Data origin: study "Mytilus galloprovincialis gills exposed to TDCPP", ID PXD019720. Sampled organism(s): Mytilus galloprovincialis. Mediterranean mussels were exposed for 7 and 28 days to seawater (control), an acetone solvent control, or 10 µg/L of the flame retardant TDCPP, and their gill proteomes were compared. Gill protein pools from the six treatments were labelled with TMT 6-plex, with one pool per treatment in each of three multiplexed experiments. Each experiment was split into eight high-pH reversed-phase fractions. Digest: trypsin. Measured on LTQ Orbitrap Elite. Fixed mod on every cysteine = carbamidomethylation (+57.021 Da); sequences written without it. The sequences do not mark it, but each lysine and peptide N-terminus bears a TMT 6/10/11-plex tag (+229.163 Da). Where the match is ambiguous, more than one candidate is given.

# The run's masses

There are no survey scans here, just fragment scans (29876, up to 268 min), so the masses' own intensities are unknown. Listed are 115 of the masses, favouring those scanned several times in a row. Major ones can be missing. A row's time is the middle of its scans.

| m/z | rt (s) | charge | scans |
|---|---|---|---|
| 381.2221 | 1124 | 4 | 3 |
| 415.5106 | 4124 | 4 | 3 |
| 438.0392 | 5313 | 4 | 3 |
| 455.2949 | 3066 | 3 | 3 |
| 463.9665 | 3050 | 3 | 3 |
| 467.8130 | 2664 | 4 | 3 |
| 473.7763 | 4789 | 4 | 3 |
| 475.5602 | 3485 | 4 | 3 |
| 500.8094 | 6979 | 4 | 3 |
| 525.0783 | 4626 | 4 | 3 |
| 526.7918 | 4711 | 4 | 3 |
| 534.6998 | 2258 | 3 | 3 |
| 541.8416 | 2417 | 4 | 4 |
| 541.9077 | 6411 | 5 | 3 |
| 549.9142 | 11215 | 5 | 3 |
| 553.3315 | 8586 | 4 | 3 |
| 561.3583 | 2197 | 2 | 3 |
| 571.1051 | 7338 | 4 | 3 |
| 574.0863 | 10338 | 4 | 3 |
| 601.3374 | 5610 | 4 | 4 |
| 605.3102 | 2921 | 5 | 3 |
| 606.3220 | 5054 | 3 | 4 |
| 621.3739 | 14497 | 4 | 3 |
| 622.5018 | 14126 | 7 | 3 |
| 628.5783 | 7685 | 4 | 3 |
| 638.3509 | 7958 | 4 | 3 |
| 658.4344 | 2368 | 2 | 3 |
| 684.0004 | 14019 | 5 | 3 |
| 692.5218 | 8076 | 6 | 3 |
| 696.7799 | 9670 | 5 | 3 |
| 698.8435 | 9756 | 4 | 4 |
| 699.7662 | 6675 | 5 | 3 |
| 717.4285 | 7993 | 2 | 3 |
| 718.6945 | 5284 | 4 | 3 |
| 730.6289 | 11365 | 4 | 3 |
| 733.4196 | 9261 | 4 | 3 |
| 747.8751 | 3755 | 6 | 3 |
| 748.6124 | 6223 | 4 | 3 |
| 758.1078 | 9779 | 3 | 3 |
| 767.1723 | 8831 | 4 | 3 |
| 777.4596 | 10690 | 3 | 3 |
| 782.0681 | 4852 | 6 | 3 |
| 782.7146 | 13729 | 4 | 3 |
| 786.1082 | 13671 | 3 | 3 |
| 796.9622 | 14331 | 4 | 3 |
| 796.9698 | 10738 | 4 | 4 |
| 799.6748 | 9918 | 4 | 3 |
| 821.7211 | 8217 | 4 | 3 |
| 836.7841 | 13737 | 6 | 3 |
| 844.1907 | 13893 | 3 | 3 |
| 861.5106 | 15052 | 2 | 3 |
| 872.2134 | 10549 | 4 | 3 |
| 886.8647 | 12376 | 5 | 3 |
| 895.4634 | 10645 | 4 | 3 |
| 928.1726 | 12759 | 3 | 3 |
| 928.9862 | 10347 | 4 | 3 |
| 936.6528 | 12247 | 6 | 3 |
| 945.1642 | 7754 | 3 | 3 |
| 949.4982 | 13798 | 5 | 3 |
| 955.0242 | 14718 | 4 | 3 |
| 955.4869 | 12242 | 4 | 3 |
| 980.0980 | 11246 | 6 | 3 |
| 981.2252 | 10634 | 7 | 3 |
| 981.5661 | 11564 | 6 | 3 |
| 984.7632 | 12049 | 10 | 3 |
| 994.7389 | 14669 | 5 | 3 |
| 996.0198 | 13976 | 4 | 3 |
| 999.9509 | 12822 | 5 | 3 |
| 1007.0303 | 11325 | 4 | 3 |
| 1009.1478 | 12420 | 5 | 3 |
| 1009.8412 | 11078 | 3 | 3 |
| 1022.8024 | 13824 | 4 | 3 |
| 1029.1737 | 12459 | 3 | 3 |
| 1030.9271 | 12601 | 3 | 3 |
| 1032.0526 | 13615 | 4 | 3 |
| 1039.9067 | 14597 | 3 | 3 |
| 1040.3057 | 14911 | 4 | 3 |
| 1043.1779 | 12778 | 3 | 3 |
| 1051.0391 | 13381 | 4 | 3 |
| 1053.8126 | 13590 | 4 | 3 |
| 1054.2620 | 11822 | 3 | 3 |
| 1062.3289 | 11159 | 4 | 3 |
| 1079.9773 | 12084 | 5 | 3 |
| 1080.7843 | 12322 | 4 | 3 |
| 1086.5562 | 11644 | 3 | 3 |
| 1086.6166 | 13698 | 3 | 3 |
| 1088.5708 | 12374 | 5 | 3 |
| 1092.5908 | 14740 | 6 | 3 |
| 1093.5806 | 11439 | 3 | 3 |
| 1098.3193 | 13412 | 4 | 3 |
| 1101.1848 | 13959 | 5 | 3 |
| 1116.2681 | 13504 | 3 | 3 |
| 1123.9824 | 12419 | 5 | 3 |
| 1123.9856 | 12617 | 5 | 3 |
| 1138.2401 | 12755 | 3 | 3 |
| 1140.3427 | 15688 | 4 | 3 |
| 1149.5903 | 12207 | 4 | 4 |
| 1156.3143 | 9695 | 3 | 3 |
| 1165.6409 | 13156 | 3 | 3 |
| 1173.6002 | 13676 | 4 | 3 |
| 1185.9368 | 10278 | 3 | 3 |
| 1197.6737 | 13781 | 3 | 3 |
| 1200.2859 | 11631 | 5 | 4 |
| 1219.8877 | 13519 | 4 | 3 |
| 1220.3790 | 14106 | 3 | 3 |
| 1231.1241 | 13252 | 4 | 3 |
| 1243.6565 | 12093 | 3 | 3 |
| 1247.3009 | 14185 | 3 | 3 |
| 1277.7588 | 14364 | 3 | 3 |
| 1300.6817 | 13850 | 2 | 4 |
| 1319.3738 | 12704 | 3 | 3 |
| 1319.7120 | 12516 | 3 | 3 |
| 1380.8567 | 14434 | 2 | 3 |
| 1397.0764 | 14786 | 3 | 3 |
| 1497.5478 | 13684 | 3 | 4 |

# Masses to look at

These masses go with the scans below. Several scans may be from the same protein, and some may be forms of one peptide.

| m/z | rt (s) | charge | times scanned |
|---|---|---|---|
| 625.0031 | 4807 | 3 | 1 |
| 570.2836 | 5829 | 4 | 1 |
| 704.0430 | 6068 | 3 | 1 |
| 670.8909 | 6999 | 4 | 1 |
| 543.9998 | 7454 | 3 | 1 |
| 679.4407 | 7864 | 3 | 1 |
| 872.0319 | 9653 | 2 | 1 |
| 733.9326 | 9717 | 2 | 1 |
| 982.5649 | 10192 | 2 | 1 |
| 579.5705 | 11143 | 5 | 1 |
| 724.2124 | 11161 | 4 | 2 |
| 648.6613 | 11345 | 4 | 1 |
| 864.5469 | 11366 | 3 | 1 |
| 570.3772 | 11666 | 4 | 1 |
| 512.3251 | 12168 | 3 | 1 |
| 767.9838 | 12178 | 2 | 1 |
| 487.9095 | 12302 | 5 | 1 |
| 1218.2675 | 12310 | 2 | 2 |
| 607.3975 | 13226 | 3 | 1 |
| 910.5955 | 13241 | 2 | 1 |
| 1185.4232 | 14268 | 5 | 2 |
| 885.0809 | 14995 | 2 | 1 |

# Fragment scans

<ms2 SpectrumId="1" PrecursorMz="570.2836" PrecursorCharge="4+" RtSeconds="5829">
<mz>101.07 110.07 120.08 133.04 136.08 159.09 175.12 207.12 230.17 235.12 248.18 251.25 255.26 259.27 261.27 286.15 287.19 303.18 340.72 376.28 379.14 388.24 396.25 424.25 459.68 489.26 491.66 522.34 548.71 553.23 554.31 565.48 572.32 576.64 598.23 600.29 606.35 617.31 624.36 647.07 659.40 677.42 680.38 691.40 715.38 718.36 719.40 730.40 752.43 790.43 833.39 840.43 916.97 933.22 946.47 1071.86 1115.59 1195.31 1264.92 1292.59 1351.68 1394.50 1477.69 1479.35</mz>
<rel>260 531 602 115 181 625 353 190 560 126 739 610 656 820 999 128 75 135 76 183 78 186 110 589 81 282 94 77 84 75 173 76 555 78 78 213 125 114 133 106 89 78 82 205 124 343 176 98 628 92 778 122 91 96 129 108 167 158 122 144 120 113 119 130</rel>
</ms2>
Annotation:
- 175.12: y1 +R
- 303.18: y2 +Q
- 489.26: y3 +W
- 617.31: y4 +Q
- 718.36: y5 +T
- 833.39: y6 +D
- 946.47: y7 +I
- 1292.59: y9 +CW
- 287.19: b1 +G
- 424.25: b2 +H
- 624.36: b4 +LS
- 752.43: b5 +Q
- 286.15: y2-17
- 600.29: y4-17
- 606.35: b4-18
- 396.25: a2
- 101.07: Imm-Q
- 110.07: Imm-H
- 133.04: Imm-C(cam)
- 159.09: Imm-W
- 230.17: intact tag
Candidate: GHLSQPHCWIDTQWQR
Certainty: very strong, 99%
Source protein: Uncharacterized protein (MGAL_10B091031, A0A8B6BW23)

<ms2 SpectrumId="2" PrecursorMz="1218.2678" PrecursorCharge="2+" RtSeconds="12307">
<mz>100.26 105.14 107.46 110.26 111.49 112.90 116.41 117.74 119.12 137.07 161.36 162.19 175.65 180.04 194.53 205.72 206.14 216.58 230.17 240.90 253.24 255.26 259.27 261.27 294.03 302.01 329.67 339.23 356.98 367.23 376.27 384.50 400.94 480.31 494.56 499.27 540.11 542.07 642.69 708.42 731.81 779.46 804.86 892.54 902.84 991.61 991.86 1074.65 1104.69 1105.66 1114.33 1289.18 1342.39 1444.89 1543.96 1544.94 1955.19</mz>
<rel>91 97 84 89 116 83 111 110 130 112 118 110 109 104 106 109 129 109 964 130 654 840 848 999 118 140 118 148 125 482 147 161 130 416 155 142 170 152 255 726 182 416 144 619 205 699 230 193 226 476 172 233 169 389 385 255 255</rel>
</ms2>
Annotation:
- 376.27: y1 +K
- 1105.66: y5
- 1543.96: y9
- 367.23: b1 +H
- 480.31: b2 +L
- 708.42: b4 +LD
- 779.46: b5 +A
- 892.54: b6 +L
- 991.61: b7 +V
- 1104.69: b8 +L
- 1444.89: b11 +LIN
- 339.23: a1
- 230.17: intact tag
Candidate: HLLDALVLLINKEEK
Certainty: very strong, 99%
Source protein: Cofilin (MGAL_10B014486, A0A8B6CVU1)

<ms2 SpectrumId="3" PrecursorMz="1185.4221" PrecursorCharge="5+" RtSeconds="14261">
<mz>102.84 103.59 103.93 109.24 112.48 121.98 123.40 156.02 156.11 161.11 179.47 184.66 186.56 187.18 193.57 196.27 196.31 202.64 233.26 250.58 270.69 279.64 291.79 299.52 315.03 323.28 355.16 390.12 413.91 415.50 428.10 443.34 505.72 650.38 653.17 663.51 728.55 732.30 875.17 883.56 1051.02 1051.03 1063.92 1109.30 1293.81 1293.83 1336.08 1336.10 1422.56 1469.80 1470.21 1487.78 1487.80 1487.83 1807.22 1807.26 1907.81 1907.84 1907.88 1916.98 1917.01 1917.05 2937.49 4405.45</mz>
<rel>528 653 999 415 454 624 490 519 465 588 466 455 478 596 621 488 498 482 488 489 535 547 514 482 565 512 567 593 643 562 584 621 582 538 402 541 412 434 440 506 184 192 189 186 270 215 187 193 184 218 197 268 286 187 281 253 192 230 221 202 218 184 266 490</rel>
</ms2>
Annotation: none
Candidate: none found

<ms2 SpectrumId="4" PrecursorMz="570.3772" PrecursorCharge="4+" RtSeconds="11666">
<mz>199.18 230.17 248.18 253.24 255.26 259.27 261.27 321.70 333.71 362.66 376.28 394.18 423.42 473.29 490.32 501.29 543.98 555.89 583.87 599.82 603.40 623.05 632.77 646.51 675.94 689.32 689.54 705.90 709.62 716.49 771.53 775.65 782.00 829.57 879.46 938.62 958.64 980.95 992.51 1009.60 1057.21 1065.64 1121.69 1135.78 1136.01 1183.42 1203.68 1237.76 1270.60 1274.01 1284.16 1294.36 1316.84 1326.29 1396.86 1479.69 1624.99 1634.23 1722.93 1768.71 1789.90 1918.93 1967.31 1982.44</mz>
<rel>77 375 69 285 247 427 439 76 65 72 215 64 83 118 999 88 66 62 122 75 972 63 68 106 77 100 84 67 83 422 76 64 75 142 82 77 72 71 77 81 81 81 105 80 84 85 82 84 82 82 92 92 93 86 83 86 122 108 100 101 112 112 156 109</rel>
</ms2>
Annotation:
- 376.28: y1 +K
- 490.32: y2 +N
- 603.40: y3 +I
- 716.49: y4 +L
- 829.57: y5 +L
- 938.62: b4
- 583.87: b6^2 +LD
- 1237.76: b7 +A
- 782.00: b10^2 +LVL
- 473.29: y2-17
- 230.17: intact tag
Candidate: TKHLLDALVLLINK
Certainty: very strong, 99%
Source protein: Cofilin (MGAL_10B014486, A0A8B6CVU1)

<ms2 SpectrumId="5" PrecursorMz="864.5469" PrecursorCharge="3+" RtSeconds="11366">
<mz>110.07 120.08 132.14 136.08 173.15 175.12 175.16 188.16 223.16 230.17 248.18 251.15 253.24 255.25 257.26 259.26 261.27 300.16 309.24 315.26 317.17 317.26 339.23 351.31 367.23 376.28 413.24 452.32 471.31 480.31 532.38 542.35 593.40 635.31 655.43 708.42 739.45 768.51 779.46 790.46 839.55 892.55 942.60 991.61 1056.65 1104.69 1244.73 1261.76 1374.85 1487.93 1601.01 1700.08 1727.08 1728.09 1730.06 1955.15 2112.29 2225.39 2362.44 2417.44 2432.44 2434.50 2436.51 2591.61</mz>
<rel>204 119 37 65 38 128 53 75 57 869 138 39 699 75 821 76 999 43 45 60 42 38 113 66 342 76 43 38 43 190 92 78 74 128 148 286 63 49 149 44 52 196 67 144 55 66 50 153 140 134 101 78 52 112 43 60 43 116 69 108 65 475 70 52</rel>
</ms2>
Relative to scan 2, this peptide measures about 156.10 Da heavier. Recurring here: scan 2's b1, b2, b4, b5, b6, b7 and b8. Moved by the same mass: that scan's y1 to 532.38 (y2 here), y5 to 1261.76 (y6 here), y9 to 1700.08 (y10 here).
Annotation:
- 175.12: y1 +R
- 532.38: y2 +K
- 790.46: y4 +EE
- 1261.76: y6 +NK
- 1374.85: y7 +I
- 1487.93: y8 +L
- 1601.01: y9 +L
- 1700.08: y10 +V
- 942.60: y12^2 +AL
- 1056.65: y14^2 +LD
- 2225.39: y15 +L
- 367.23: b1 +H
- 480.31: b2 +L
- 593.40: b3 +L
- 708.42: b4 +D
- 779.46: b5 +A
- 892.55: b6 +L
- 991.61: b7 +V
- 1104.69: b8 +L
- 1244.73: y6-17
- 339.23: a1
- 452.32: a2
- 2591.61: prec
- 300.16: int LDA
- 413.24: int LLDA
- 110.07: Imm-H
- 230.17: intact tag
Candidate: HLLDALVLLINKEEKR
Certainty: very strong, 99%
Source protein: Cofilin (MGAL_10B014486, A0A8B6CVU1)

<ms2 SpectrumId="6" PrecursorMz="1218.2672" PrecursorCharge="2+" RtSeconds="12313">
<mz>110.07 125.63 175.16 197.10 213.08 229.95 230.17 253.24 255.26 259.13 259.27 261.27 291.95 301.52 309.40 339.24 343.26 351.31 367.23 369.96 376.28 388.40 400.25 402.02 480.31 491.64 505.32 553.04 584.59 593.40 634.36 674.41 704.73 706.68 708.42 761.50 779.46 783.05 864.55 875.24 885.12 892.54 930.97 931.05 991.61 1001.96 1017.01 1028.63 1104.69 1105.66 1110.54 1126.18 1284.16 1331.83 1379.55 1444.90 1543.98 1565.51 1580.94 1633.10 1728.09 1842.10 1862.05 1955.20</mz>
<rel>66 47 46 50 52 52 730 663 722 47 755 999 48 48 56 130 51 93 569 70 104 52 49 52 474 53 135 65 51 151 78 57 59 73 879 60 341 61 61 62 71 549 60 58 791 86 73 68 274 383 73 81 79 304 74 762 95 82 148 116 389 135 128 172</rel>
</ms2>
Same precursor as scan 2 and at about the same time. Shared peaks include scan 2's b5, b6, b7, b8, b11, y1, y5 and y9.
Annotation:
- 376.28: y1 +K
- 505.32: y2 +E
- 634.36: y3 +E
- 1105.66: y5 +NK
- 1331.83: y7 +LI
- 1543.98: y9 +VL
- 1728.09: y11 +AL
- 864.55: y11^2
- 367.23: b1 +H
- 480.31: b2 +L
- 593.40: b3 +L
- 708.42: b4 +D
- 779.46: b5 +A
- 892.54: b6 +L
- 991.61: b7 +V
- 1104.69: b8 +L
- 1444.90: b11 +LIN
- 339.24: a1
- 110.07: Imm-H
- 230.17: intact tag
Candidate: HLLDALVLLINKEEK
Certainty: very strong, 99%
Source protein: Cofilin (MGAL_10B014486, A0A8B6CVU1)

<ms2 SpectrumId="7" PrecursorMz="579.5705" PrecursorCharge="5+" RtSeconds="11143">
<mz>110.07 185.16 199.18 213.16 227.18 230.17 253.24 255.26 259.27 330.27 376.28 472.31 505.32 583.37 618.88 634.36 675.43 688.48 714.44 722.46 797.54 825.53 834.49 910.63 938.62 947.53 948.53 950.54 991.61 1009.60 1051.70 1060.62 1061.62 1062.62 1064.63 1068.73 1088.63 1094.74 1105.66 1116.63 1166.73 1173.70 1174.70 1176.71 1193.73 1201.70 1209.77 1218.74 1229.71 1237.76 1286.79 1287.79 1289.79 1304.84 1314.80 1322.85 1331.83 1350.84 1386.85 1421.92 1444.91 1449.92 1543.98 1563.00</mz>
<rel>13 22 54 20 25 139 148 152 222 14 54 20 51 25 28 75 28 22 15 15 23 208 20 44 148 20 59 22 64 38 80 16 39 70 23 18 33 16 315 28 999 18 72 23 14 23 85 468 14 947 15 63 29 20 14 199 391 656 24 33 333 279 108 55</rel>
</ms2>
Compared with scan 2, the neutral mass is about 458.30 Da heavier. Recurring here: scan 2's y1, y5 and y9. Moved by the same mass: that scan's b1 to 825.53 (b3 here), b2 to 938.62 (b4 here), b4 to 1166.73 (b6 here), b5 to 1237.76 (b7 here), b6 to 1350.84 (b8 here).
Annotation:
- 376.28: y1 +K
- 505.32: y2 +E
- 634.36: y3 +E
- 991.61: y4 +K
- 1105.66: y5 +N
- 1218.74: y6 +I
- 1331.83: y7 +L
- 1444.91: y8 +L
- 1543.98: y9 +V
- 688.48: b2 +TK
- 825.53: b3 +H
- 938.62: b4 +L
- 1051.70: b5 +L
- 1166.73: b6 +D
- 1237.76: b7 +A
- 1350.84: b8 +L
- 1449.92: b9 +V
- 1563.00: b10 +L
- 1088.63: y5-17
- 1314.80: y7-17
- 797.54: a3
- 910.63: a4
- 1209.77: a7
- 1322.85: a8
- 1421.92: a9
- 185.16: int LV-28
- 199.18: int LL-28
- 213.16: int LV
- 227.18: int LL
- 472.31: int NK
- 714.44: int INKE
- 110.07: Imm-H
- 230.17: intact tag
Candidate: TKHLLDALVLLINKEEK
Certainty: very strong, 99%
Source protein: Cofilin (MGAL_10B014486, A0A8B6CVU1)

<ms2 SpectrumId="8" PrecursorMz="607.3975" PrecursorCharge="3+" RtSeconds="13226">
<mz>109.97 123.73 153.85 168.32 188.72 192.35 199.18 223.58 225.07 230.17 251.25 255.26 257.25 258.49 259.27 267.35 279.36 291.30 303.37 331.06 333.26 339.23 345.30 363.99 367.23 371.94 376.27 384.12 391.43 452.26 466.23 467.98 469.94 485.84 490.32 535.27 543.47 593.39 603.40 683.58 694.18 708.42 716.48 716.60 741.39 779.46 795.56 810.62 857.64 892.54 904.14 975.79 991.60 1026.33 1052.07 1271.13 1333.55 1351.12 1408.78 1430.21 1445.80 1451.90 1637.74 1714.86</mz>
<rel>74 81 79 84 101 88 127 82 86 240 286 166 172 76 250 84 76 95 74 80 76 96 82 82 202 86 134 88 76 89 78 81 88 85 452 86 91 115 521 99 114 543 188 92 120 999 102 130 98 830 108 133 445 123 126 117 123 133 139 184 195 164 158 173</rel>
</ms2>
Relative to scan 4, this peptide measures about 458.31 Da lighter. Recurring here: scan 4's y1, y2, y3 and y4. Shifted by that mass: that scan's b7 to 779.46 (b5 here).
Annotation:
- 376.27: y1 +K
- 490.32: y2 +N
- 603.40: y3 +I
- 716.48: y4 +L
- 367.23: b1 +H
- 593.39: b3 +LL
- 708.42: b4 +D
- 779.46: b5 +A
- 892.54: b6 +L
- 991.60: b7 +V
- 339.23: a1
- 230.17: intact tag
Candidate: HLLDALVLLINK
Certainty: very strong, 99%
Source protein: Cofilin (MGAL_10B014486, A0A8B6CVU1)

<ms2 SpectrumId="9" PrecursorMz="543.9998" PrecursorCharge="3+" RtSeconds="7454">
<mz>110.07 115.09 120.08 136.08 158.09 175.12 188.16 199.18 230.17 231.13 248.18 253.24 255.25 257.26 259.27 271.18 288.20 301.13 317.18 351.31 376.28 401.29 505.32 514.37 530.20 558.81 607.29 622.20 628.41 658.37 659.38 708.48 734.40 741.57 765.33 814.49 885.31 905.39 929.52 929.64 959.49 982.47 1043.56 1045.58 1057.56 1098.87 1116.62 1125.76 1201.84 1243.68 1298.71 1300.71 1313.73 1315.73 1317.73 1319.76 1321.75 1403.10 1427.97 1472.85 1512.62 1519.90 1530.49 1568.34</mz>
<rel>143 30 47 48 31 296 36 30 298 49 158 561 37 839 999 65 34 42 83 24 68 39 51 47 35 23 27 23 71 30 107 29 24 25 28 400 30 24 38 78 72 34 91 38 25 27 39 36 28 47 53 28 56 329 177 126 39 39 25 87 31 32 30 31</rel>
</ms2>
Annotation:
- 175.12: y1 +R
- 288.20: y2 +I
- 401.29: y3 +L
- 514.37: y4 +L
- 628.41: y5 +N
- 814.49: y6 +W
- 929.52: y7 +D
- 1043.56: y8 +N
- 1116.62: b5
- 558.81: b5^2
- 158.09: y1-17
- 271.18: y2-17
- 230.17: intact tag
Candidate: KNDWNLLIR
Certainty: very strong, 99%
Source protein: Ig-like domain-containing protein (MGAL_10B037132, A0A8B6DZ33)

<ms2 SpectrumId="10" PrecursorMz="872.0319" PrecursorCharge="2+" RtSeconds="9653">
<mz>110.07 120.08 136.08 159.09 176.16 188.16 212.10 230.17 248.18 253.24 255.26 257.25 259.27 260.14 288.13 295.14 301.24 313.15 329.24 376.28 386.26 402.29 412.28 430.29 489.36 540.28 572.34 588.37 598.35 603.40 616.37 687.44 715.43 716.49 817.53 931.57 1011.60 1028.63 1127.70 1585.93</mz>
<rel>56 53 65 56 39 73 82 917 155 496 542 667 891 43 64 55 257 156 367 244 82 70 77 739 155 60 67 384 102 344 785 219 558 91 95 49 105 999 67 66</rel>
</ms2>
Annotation:
- 376.28: y1 +K
- 489.36: y2 +L
- 603.40: y3 +N
- 716.49: y4 +I
- 817.53: y5 +T
- 931.57: y6 +N
- 1028.63: y7 +P
- 1127.70: y8 +V
- 329.24: b1 +V
- 430.29: b2 +T
- 616.37: b3 +W
- 715.43: b4 +V
- 1011.60: y7-17
- 412.28: b2-18
- 598.35: b3-18
- 301.24: a1
- 402.29: a2
- 588.37: a3
- 687.44: a4
- 212.10: int PN
- 260.14: int TW-28
- 288.13: int TW
- 295.14: int PNT-18
- 313.15: int PNT
- 540.28: int PNTIN
- 159.09: Imm-W
- 230.17: intact tag
Candidate: VTWVPNTINLK
Certainty: very strong, 99%
Source protein: Ig-like domain-containing protein (MGAL_10B019358, A0A8B6F7C7)

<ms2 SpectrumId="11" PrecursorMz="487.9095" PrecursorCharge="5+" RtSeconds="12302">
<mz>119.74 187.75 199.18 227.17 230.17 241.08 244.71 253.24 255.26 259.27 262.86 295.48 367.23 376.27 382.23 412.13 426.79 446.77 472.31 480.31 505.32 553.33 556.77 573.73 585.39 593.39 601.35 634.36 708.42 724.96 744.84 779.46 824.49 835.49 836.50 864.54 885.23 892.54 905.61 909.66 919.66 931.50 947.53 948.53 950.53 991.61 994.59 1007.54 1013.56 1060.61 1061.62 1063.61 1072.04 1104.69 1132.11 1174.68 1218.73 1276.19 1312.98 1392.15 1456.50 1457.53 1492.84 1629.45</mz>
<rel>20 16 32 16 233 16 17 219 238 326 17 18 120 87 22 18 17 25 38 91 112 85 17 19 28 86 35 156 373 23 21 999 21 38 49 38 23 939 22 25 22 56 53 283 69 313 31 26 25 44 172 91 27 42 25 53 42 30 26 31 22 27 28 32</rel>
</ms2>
The same neutral mass as scan 6, at another charge and at about the same time. Shared peaks include that scan's b5, b6, b7, b8, y1, y2, y3 and y11^2.
Annotation:
- 376.27: y1 +K
- 505.32: y2 +E
- 634.36: y3 +E
- 553.33: y5^2 +NK
- 1218.73: y6 +I
- 864.54: y11^2
- 367.23: b1 +H
- 480.31: b2 +L
- 593.39: b3 +L
- 708.42: b4 +D
- 779.46: b5 +A
- 892.54: b6 +L
- 446.77: b6^2
- 991.61: b7 +V
- 1104.69: b8 +L
- 199.18: int LL-28
- 227.17: int LL
- 472.31: int NK
- 585.39: int INK
- 601.35: int NKE
- 230.17: intact tag
Candidate: HLLDALVLLINKEEK
Certainty: very strong, 99%
Source protein: Cofilin (MGAL_10B014486, A0A8B6CVU1)

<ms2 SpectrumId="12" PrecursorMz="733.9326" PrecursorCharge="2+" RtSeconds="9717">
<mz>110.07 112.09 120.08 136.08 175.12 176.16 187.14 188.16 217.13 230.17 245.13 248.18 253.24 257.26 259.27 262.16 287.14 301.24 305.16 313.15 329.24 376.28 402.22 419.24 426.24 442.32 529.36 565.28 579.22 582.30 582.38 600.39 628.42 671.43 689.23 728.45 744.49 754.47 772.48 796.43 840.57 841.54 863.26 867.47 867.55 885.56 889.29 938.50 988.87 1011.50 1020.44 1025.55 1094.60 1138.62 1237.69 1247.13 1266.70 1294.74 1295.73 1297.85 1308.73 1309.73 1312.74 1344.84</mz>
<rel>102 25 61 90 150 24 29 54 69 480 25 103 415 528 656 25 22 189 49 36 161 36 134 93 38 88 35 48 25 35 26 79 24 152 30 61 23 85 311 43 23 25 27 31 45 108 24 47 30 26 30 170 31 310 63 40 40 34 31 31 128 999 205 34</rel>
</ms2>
Annotation:
- 175.12: y1 +R
- 419.24: y3 +PF
- 582.30: y4 +Y
- 796.43: y6 +TL
- 867.47: y7 +A
- 938.50: y8 +A
- 1025.55: y9 +S
- 1138.62: y10 +I
- 329.24: b1 +V
- 442.32: b2 +I
- 529.36: b3 +S
- 600.39: b4 +A
- 671.43: b5 +A
- 772.48: b6 +T
- 885.56: b7 +L
- 305.16: y2-17
- 402.22: y3-17
- 565.28: y4-17
- 582.38: b4-18
- 754.47: b6-18
- 867.55: b7-18
- 301.24: a1
- 744.49: a6
- 112.09: Imm-R-17
- 120.08: Imm-F
- 136.08: Imm-Y
- 230.17: intact tag
Candidate: VISAATLYPFR
Certainty: very strong, 99%
Source protein: Hint domain-containing protein (MGAL_10B072458, A0A8B6HLF2)

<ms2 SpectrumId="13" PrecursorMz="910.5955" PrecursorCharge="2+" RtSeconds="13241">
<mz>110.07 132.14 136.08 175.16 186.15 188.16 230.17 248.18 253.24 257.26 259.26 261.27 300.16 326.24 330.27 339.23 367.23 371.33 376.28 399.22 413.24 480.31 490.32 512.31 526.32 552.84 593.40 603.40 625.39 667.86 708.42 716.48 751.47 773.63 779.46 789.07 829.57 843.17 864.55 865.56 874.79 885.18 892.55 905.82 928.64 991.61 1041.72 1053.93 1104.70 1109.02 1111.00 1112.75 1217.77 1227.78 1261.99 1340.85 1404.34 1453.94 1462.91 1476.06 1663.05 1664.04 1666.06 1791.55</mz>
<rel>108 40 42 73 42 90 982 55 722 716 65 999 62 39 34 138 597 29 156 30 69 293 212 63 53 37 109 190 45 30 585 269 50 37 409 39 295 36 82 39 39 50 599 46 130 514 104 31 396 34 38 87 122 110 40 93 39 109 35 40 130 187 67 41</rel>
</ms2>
Same neutral mass as scan 8, at another charge and at about the same time. The peaks in common include that scan's b4, b5, b6, b7, y1, y2, y3 and y4.
Annotation:
- 376.28: y1 +K
- 490.32: y2 +N
- 603.40: y3 +I
- 716.48: y4 +L
- 829.57: y5 +L
- 928.64: y6 +V
- 1041.72: y7 +L
- 1112.75: y8 +A
- 1227.78: y9 +D
- 1453.94: y11 +LL
- 367.23: b1 +H
- 480.31: b2 +L
- 593.40: b3 +L
- 708.42: b4 +D
- 779.46: b5 +A
- 892.55: b6 +L
- 991.61: b7 +V
- 1104.70: b8 +L
- 1217.77: b9 +L
- 339.23: a1
- 751.47: a5
- 864.55: a6
- 300.16: int LDA
- 326.24: int LVL
- 399.22: int DALV
- 413.24: int LLDA
- 110.07: Imm-H
- 230.17: intact tag
Candidate: HLLDALVLLINK
Certainty: very strong, 99%
Source protein: Cofilin (MGAL_10B014486, A0A8B6CVU1)

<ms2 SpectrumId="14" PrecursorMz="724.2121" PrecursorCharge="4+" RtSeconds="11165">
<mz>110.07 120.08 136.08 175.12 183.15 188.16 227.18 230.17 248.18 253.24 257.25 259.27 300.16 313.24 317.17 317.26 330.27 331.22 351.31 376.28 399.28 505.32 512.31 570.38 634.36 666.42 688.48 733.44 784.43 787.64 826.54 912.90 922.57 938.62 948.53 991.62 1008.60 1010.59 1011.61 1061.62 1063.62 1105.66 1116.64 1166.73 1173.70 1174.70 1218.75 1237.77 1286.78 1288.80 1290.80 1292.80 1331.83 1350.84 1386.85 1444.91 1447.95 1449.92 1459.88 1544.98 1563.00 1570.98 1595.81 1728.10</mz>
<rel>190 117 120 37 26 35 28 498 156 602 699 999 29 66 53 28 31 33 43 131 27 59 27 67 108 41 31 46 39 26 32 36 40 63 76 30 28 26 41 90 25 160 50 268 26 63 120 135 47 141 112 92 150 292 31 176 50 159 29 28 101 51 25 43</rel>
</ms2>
The same neutral mass as scan 7, in a different charge state and at about the same time. Recurring here: scan 7's y1, y2, y3, y4, y5, y6, y7 and y8.
Annotation:
- 376.28: y1 +K
- 505.32: y2 +E
- 634.36: y3 +E
- 991.62: y4 +K
- 1105.66: y5 +N
- 1218.75: y6 +I
- 1331.83: y7 +L
- 666.42: y7^2
- 1444.91: y8 +L
- 1728.10: y11 +ALV
- 331.22: b1 +T
- 688.48: b2 +K
- 938.62: b4 +HL
- 1166.73: b6 +LD
- 1237.77: b7 +A
- 1350.84: b8 +L
- 1449.92: b9 +V
- 1563.00: b10 +L
- 300.16: int LDA
- 110.07: Imm-H
- 230.17: intact tag
Candidate: TKHLLDALVLLINKEEK
Certainty: very strong, 99%
Source protein: Cofilin (MGAL_10B014486, A0A8B6CVU1)

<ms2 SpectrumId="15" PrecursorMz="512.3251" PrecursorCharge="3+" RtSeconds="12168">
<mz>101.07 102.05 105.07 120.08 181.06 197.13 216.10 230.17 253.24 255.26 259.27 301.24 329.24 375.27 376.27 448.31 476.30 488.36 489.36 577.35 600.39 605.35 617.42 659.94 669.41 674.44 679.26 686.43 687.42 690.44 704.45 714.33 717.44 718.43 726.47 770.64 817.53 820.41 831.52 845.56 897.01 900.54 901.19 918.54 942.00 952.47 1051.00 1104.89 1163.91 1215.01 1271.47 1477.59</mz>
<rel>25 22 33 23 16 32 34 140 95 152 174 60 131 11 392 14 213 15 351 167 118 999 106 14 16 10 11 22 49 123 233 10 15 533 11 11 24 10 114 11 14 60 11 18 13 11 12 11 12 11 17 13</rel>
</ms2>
Annotation:
- 376.27: y1 +K
- 489.36: y2 +L
- 617.42: y3 +Q
- 704.45: y4 +S
- 817.53: y5 +L
- 329.24: b1 +V
- 476.30: b2 +F
- 605.35: b3 +E
- 718.43: b4 +L
- 831.52: b5 +L
- 918.54: b6 +S
- 600.39: y3-17
- 686.43: y4-18
- 687.42: y4-17
- 900.54: b6-18
- 301.24: a1
- 448.31: a2
- 577.35: a3
- 690.44: a4
- 216.10: int SQ
- 101.07: Imm-Q
- 102.05: Imm-E
- 120.08: Imm-F
- 230.17: intact tag
Candidate: VFELLSQLK
Certainty: very strong, 99%
Source protein: Acidic leucine-rich nuclear phosphoprotein 32 family member A/C/D (MGAL_10B035615, A0A8B6EAG8)

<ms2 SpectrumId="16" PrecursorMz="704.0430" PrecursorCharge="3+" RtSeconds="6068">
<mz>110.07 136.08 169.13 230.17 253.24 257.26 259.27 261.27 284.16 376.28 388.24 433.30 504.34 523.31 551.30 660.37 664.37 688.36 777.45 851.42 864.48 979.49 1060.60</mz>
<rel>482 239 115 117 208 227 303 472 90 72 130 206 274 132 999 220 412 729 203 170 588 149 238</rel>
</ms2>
Annotation:
- 376.28: y1 +K
- 433.30: y2 +G
- 504.34: y3 +A
- 664.37: y4 +C
- 777.45: y5 +L
- 864.48: y6 +S
- 1060.60: y8 +PV
- 388.24: b2 +AS
- 551.30: b3 +Y
- 688.36: b4 +H
- 851.42: b5 +Y
- 979.49: b6 +Q
- 523.31: a3
- 660.37: a4
- 284.16: int PVS
- 110.07: Imm-H
- 136.08: Imm-Y
- 230.17: intact tag
Candidate: ASYHYQAPVSLCAGK
Certainty: very strong, 99%
Source protein: Ig-like domain-containing protein (MGAL_10B019358, A0A8B6F7C7)

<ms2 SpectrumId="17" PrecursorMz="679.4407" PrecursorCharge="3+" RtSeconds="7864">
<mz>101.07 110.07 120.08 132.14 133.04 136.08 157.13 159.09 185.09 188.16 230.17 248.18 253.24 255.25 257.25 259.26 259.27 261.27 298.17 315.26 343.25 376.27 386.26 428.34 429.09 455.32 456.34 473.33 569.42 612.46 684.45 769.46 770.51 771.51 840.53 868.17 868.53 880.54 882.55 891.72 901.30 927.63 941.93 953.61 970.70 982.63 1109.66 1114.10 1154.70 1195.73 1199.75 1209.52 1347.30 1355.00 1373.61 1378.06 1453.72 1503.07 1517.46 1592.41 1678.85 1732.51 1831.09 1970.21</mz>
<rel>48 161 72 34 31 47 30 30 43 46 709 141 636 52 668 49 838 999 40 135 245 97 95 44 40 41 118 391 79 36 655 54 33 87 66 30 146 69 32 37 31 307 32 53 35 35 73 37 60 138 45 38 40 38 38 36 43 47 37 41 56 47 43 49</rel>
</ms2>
Annotation:
- 376.27: y1 +K
- 473.33: y2 +P
- 927.63: y4 +PK
- 343.25: b1 +I
- 456.34: b2 +I
- 569.42: b3 +L
- 684.45: b4 +D
- 868.53: b6 +PS
- 1109.66: b8 +LQ
- 455.32: y2-18
- 315.26: a1
- 428.34: a2
- 840.53: a6
- 298.17: int PSL
- 880.54: int PSLQPK
- 101.07: Imm-Q
- 230.17: intact tag
Candidate: IILDPSLQPKPK
Certainty: very strong, 99%
Source protein: Uncharacterized protein (MGAL_10B001926, A0A8B6BMU8)

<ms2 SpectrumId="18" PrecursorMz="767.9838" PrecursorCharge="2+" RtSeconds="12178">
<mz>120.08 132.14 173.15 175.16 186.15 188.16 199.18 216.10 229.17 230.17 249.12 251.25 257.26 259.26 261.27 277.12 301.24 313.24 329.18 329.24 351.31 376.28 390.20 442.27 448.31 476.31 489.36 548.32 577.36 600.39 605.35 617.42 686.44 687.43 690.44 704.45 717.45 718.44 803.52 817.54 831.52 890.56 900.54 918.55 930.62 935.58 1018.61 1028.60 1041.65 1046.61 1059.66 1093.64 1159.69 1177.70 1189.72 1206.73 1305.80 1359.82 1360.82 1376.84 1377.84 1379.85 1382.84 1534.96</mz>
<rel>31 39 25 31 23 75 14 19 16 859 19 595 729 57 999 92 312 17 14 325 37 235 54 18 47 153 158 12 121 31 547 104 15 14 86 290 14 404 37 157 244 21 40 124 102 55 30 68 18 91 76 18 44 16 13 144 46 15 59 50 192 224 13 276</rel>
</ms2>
The same neutral mass as scan 15, in a different charge state and at about the same time. Recurring here: scan 15's b4, b5, b6, y1, y2, y3, y4 and y5.
Annotation:
- 376.28: y1 +K
- 489.36: y2 +L
- 617.42: y3 +Q
- 704.45: y4 +S
- 817.54: y5 +L
- 930.62: y6 +L
- 1059.66: y7 +E
- 1206.73: y8 +F
- 329.24: b1 +V
- 476.31: b2 +F
- 605.35: b3 +E
- 718.44: b4 +L
- 831.52: b5 +L
- 918.55: b6 +S
- 1046.61: b7 +Q
- 1159.69: b8 +L
- 600.39: y3-17
- 686.44: y4-18
- 687.43: y4-17
- 1041.65: y7-18
- 900.54: b6-18
- 1028.60: b7-18
- 301.24: a1
- 448.31: a2
- 577.36: a3
- 690.44: a4
- 803.52: a5
- 890.56: a6
- 1018.61: a7
- 1534.96: prec
- 216.10: int SQ
- 249.12: int FE-28
- 277.12: int FE
- 329.18: int LSQ
- 390.20: int FEL
- 442.27: int LLSQ
- 120.08: Imm-F
- 230.17: intact tag
Candidate: VFELLSQLK
Certainty: very strong, 99%
Source protein: Acidic leucine-rich nuclear phosphoprotein 32 family member A/C/D (MGAL_10B035615, A0A8B6EAG8)

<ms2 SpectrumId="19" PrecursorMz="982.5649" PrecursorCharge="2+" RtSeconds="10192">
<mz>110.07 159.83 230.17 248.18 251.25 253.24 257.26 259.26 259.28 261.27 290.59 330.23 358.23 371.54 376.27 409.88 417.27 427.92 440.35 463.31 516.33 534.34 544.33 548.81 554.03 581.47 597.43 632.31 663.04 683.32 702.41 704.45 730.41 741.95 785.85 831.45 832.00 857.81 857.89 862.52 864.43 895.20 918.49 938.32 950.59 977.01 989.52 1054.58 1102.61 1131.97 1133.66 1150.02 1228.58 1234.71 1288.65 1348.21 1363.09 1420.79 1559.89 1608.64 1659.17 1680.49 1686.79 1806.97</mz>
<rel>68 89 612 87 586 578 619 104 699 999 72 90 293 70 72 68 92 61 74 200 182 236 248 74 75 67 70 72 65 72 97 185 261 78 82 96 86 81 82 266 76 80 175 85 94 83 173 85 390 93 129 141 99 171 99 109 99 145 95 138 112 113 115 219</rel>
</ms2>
Annotation:
- 376.27: y1 +K
- 463.31: y2 +S
- 534.34: y3 +A
- 704.45: y5 +AV
- 862.52: y7 +SA
- 1133.66: y10 +SAI
- 1234.71: y11 +T
- 1420.79: y12 +W
- 358.23: b1 +Q
- 544.33: b3 +SV
- 730.41: b4 +W
- 831.45: b5 +T
- 918.49: b6 +S
- 989.52: b7 +A
- 1102.61: b8 +I
- 330.23: a1
- 417.27: a2
- 516.33: a3
- 702.41: a4
- 230.17: intact tag
Candidate: QSVWTSAISAAVASK
Certainty: very strong, 99%
Source protein: Dihydropteridine reductase (MGAL_10B048797, A0A8B6E8V1)

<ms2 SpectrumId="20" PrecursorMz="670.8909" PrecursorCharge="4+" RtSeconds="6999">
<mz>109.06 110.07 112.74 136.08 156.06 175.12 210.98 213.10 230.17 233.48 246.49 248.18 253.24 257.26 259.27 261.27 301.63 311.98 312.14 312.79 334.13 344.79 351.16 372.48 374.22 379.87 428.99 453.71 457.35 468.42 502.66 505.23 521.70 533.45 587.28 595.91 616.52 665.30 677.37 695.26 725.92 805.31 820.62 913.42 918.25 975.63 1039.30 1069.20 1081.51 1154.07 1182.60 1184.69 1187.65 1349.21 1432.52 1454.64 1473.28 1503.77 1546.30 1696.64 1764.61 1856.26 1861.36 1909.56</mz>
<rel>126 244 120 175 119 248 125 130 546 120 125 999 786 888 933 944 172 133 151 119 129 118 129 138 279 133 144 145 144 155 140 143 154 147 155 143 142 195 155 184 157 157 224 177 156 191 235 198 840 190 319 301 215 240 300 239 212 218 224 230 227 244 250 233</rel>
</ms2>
Annotation: none
Candidate: not identified

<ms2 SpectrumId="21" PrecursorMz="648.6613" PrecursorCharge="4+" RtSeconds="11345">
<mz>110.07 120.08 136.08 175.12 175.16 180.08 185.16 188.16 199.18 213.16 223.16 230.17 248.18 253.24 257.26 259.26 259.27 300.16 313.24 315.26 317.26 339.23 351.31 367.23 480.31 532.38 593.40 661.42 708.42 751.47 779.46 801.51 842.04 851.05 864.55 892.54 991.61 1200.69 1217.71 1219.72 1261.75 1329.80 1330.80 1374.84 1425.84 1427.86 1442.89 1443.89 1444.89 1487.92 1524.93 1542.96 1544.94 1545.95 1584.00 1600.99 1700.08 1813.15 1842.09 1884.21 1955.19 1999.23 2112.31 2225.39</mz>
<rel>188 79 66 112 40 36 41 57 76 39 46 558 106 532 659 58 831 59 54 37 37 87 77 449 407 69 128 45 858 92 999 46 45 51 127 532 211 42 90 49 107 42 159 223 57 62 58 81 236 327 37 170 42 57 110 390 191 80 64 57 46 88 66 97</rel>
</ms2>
Same neutral mass as scan 5, in a different charge state and at about the same time. Shared peaks include scan 5's y1, y2, y6, y7, y8, y9, y10 and y15.
Annotation:
- 175.12: y1 +R
- 532.38: y2 +K
- 661.42: y3 +E
- 1261.75: y6 +NKE
- 1374.84: y7 +I
- 1487.92: y8 +L
- 1600.99: y9 +L
- 1700.08: y10 +V
- 1813.15: y11 +L
- 1884.21: y12 +A
- 1999.23: y13 +D
- 2112.31: y14 +L
- 2225.39: y15 +L
- 367.23: b1 +H
- 480.31: b2 +L
- 593.40: b3 +L
- 708.42: b4 +D
- 779.46: b5 +A
- 892.54: b6 +L
- 991.61: b7 +V
- 1444.89: b11
- 1584.00: y9-17
- 842.04: y10-17^2
- 1427.86: b11-17
- 339.23: a1
- 751.47: a5
- 864.55: prec^3
- 185.16: int LV-28
- 213.16: int LV
- 300.16: int LDA
- 110.07: Imm-H
- 230.17: intact tag
Candidate: HLLDALVLLINKEEKR
Certainty: very strong, 99%
Source protein: Cofilin (MGAL_10B014486, A0A8B6CVU1)

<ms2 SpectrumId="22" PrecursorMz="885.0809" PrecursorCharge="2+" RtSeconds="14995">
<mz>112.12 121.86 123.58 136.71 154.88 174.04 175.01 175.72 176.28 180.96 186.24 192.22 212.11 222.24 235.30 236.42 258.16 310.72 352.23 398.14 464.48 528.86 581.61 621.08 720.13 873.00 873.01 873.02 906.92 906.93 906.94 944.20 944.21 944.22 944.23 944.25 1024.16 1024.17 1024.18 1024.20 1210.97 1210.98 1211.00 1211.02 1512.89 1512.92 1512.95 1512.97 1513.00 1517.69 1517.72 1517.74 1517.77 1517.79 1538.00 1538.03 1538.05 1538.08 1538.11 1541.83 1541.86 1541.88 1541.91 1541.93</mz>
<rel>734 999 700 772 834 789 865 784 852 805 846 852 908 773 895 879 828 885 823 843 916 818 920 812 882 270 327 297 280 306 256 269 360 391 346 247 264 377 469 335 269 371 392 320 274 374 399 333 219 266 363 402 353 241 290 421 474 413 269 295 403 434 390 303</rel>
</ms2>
Annotation: none
Candidate: no peptide assigned

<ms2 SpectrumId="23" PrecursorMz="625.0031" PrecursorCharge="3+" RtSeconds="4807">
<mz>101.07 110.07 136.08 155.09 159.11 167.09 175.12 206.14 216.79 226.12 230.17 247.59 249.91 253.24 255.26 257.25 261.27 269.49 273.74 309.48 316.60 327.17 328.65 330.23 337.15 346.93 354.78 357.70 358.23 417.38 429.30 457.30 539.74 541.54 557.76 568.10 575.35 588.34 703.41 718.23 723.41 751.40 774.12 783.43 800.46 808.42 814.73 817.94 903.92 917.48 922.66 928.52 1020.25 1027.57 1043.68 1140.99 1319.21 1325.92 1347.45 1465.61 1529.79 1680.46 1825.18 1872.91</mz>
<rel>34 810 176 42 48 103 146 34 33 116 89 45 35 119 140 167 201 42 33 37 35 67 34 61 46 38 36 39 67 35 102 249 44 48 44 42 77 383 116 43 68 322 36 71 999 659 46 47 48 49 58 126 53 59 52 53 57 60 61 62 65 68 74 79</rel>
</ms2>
Annotation:
- 175.12: y1 +R
- 575.35: y5
- 703.41: y6 +Q
- 800.46: y7 +P
- 928.52: y8 +Q
- 358.23: b2 +GA
- 457.30: b3 +V
- 588.34: b4 +M
- 751.40: b5 +Y
- 808.42: b6 +G
- 783.43: y7-17
- 330.23: a2
- 429.30: a3
- 723.41: a5
- 226.12: int QP
- 327.17: int PQT
- 101.07: Imm-Q
- 110.07: Imm-H
- 136.08: Imm-Y
- 230.17: intact tag
Candidate: GAVMYGHQPQTISVR
Certainty: very strong, 99%
Source protein: Uncharacterized protein (MGAL_10B071818, A0A8B6D982)

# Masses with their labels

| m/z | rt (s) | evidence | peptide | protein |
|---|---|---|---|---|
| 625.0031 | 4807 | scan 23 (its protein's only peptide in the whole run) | GAVMYGHQPQTISVR | Uncharacterized protein (A0A8B6D982) (rests on one peptide) |
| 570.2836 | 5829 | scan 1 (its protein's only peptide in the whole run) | GHLSQPHCWIDTQWQR | Uncharacterized protein (A0A8B6BW23) (rests on one peptide) |
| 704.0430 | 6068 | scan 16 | ASYHYQAPVSLCAGK | Ig-like domain-containing protein (A0A8B6F7C7) |
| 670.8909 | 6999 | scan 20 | unlabelled | - |
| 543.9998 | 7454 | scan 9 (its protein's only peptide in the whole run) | KNDWNLLIR | Ig-like domain-containing protein (A0A8B6DZ33) (rests on one peptide) |
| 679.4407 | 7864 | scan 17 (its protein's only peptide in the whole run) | IILDPSLQPKPK | Uncharacterized protein (A0A8B6BMU8) (rests on one peptide) |
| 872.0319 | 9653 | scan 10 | VTWVPNTINLK | Ig-like domain-containing protein (A0A8B6F7C7) |
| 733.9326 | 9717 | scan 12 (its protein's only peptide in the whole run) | VISAATLYPFR | Hint domain-containing protein (A0A8B6HLF2) (rests on one peptide) |
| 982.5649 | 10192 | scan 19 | QSVWTSAISAAVASK | Dihydropteridine reductase (A0A8B6E8V1) |
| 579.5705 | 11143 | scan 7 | TKHLLDALVLLINKEEK | Cofilin (A0A8B6CVU1) |
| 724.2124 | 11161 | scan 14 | TKHLLDALVLLINKEEK | Cofilin (A0A8B6CVU1) |
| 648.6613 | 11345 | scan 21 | HLLDALVLLINKEEKR | Cofilin (A0A8B6CVU1) |
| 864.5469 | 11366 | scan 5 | HLLDALVLLINKEEKR | Cofilin (A0A8B6CVU1) |
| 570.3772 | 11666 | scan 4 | TKHLLDALVLLINK | Cofilin (A0A8B6CVU1) |
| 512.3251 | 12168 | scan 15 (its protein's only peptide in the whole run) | VFELLSQLK | Acidic leucine-rich nuclear phosphoprotein 32 family member A/C/D (A0A8B6EAG8) (rests on one peptide) |
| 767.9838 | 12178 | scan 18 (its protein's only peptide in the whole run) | VFELLSQLK | Acidic leucine-rich nuclear phosphoprotein 32 family member A/C/D (A0A8B6EAG8) (rests on one peptide) |
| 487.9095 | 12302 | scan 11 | HLLDALVLLINKEEK | Cofilin (A0A8B6CVU1) |
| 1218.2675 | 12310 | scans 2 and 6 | HLLDALVLLINKEEK | Cofilin (A0A8B6CVU1) |
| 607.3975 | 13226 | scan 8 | HLLDALVLLINK | Cofilin (A0A8B6CVU1) |
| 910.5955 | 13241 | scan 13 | HLLDALVLLINK | Cofilin (A0A8B6CVU1) |
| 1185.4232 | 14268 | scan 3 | unlabelled | - |
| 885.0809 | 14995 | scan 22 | unlabelled | - |

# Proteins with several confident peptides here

- Scans 2, 4, 5, 6, 7, 8, 11, 13, 14 and 21: 5 peptides of Cofilin (MGAL_10B014486, A0A8B6CVU1). These scans cover residues 26-43 of its 146 residues.
- Scans 10 and 16: 2 peptides of Ig-like domain-containing protein (MGAL_10B019358, A0A8B6F7C7). These scans cover residues 7-21 and 80-90 of its 305 residues.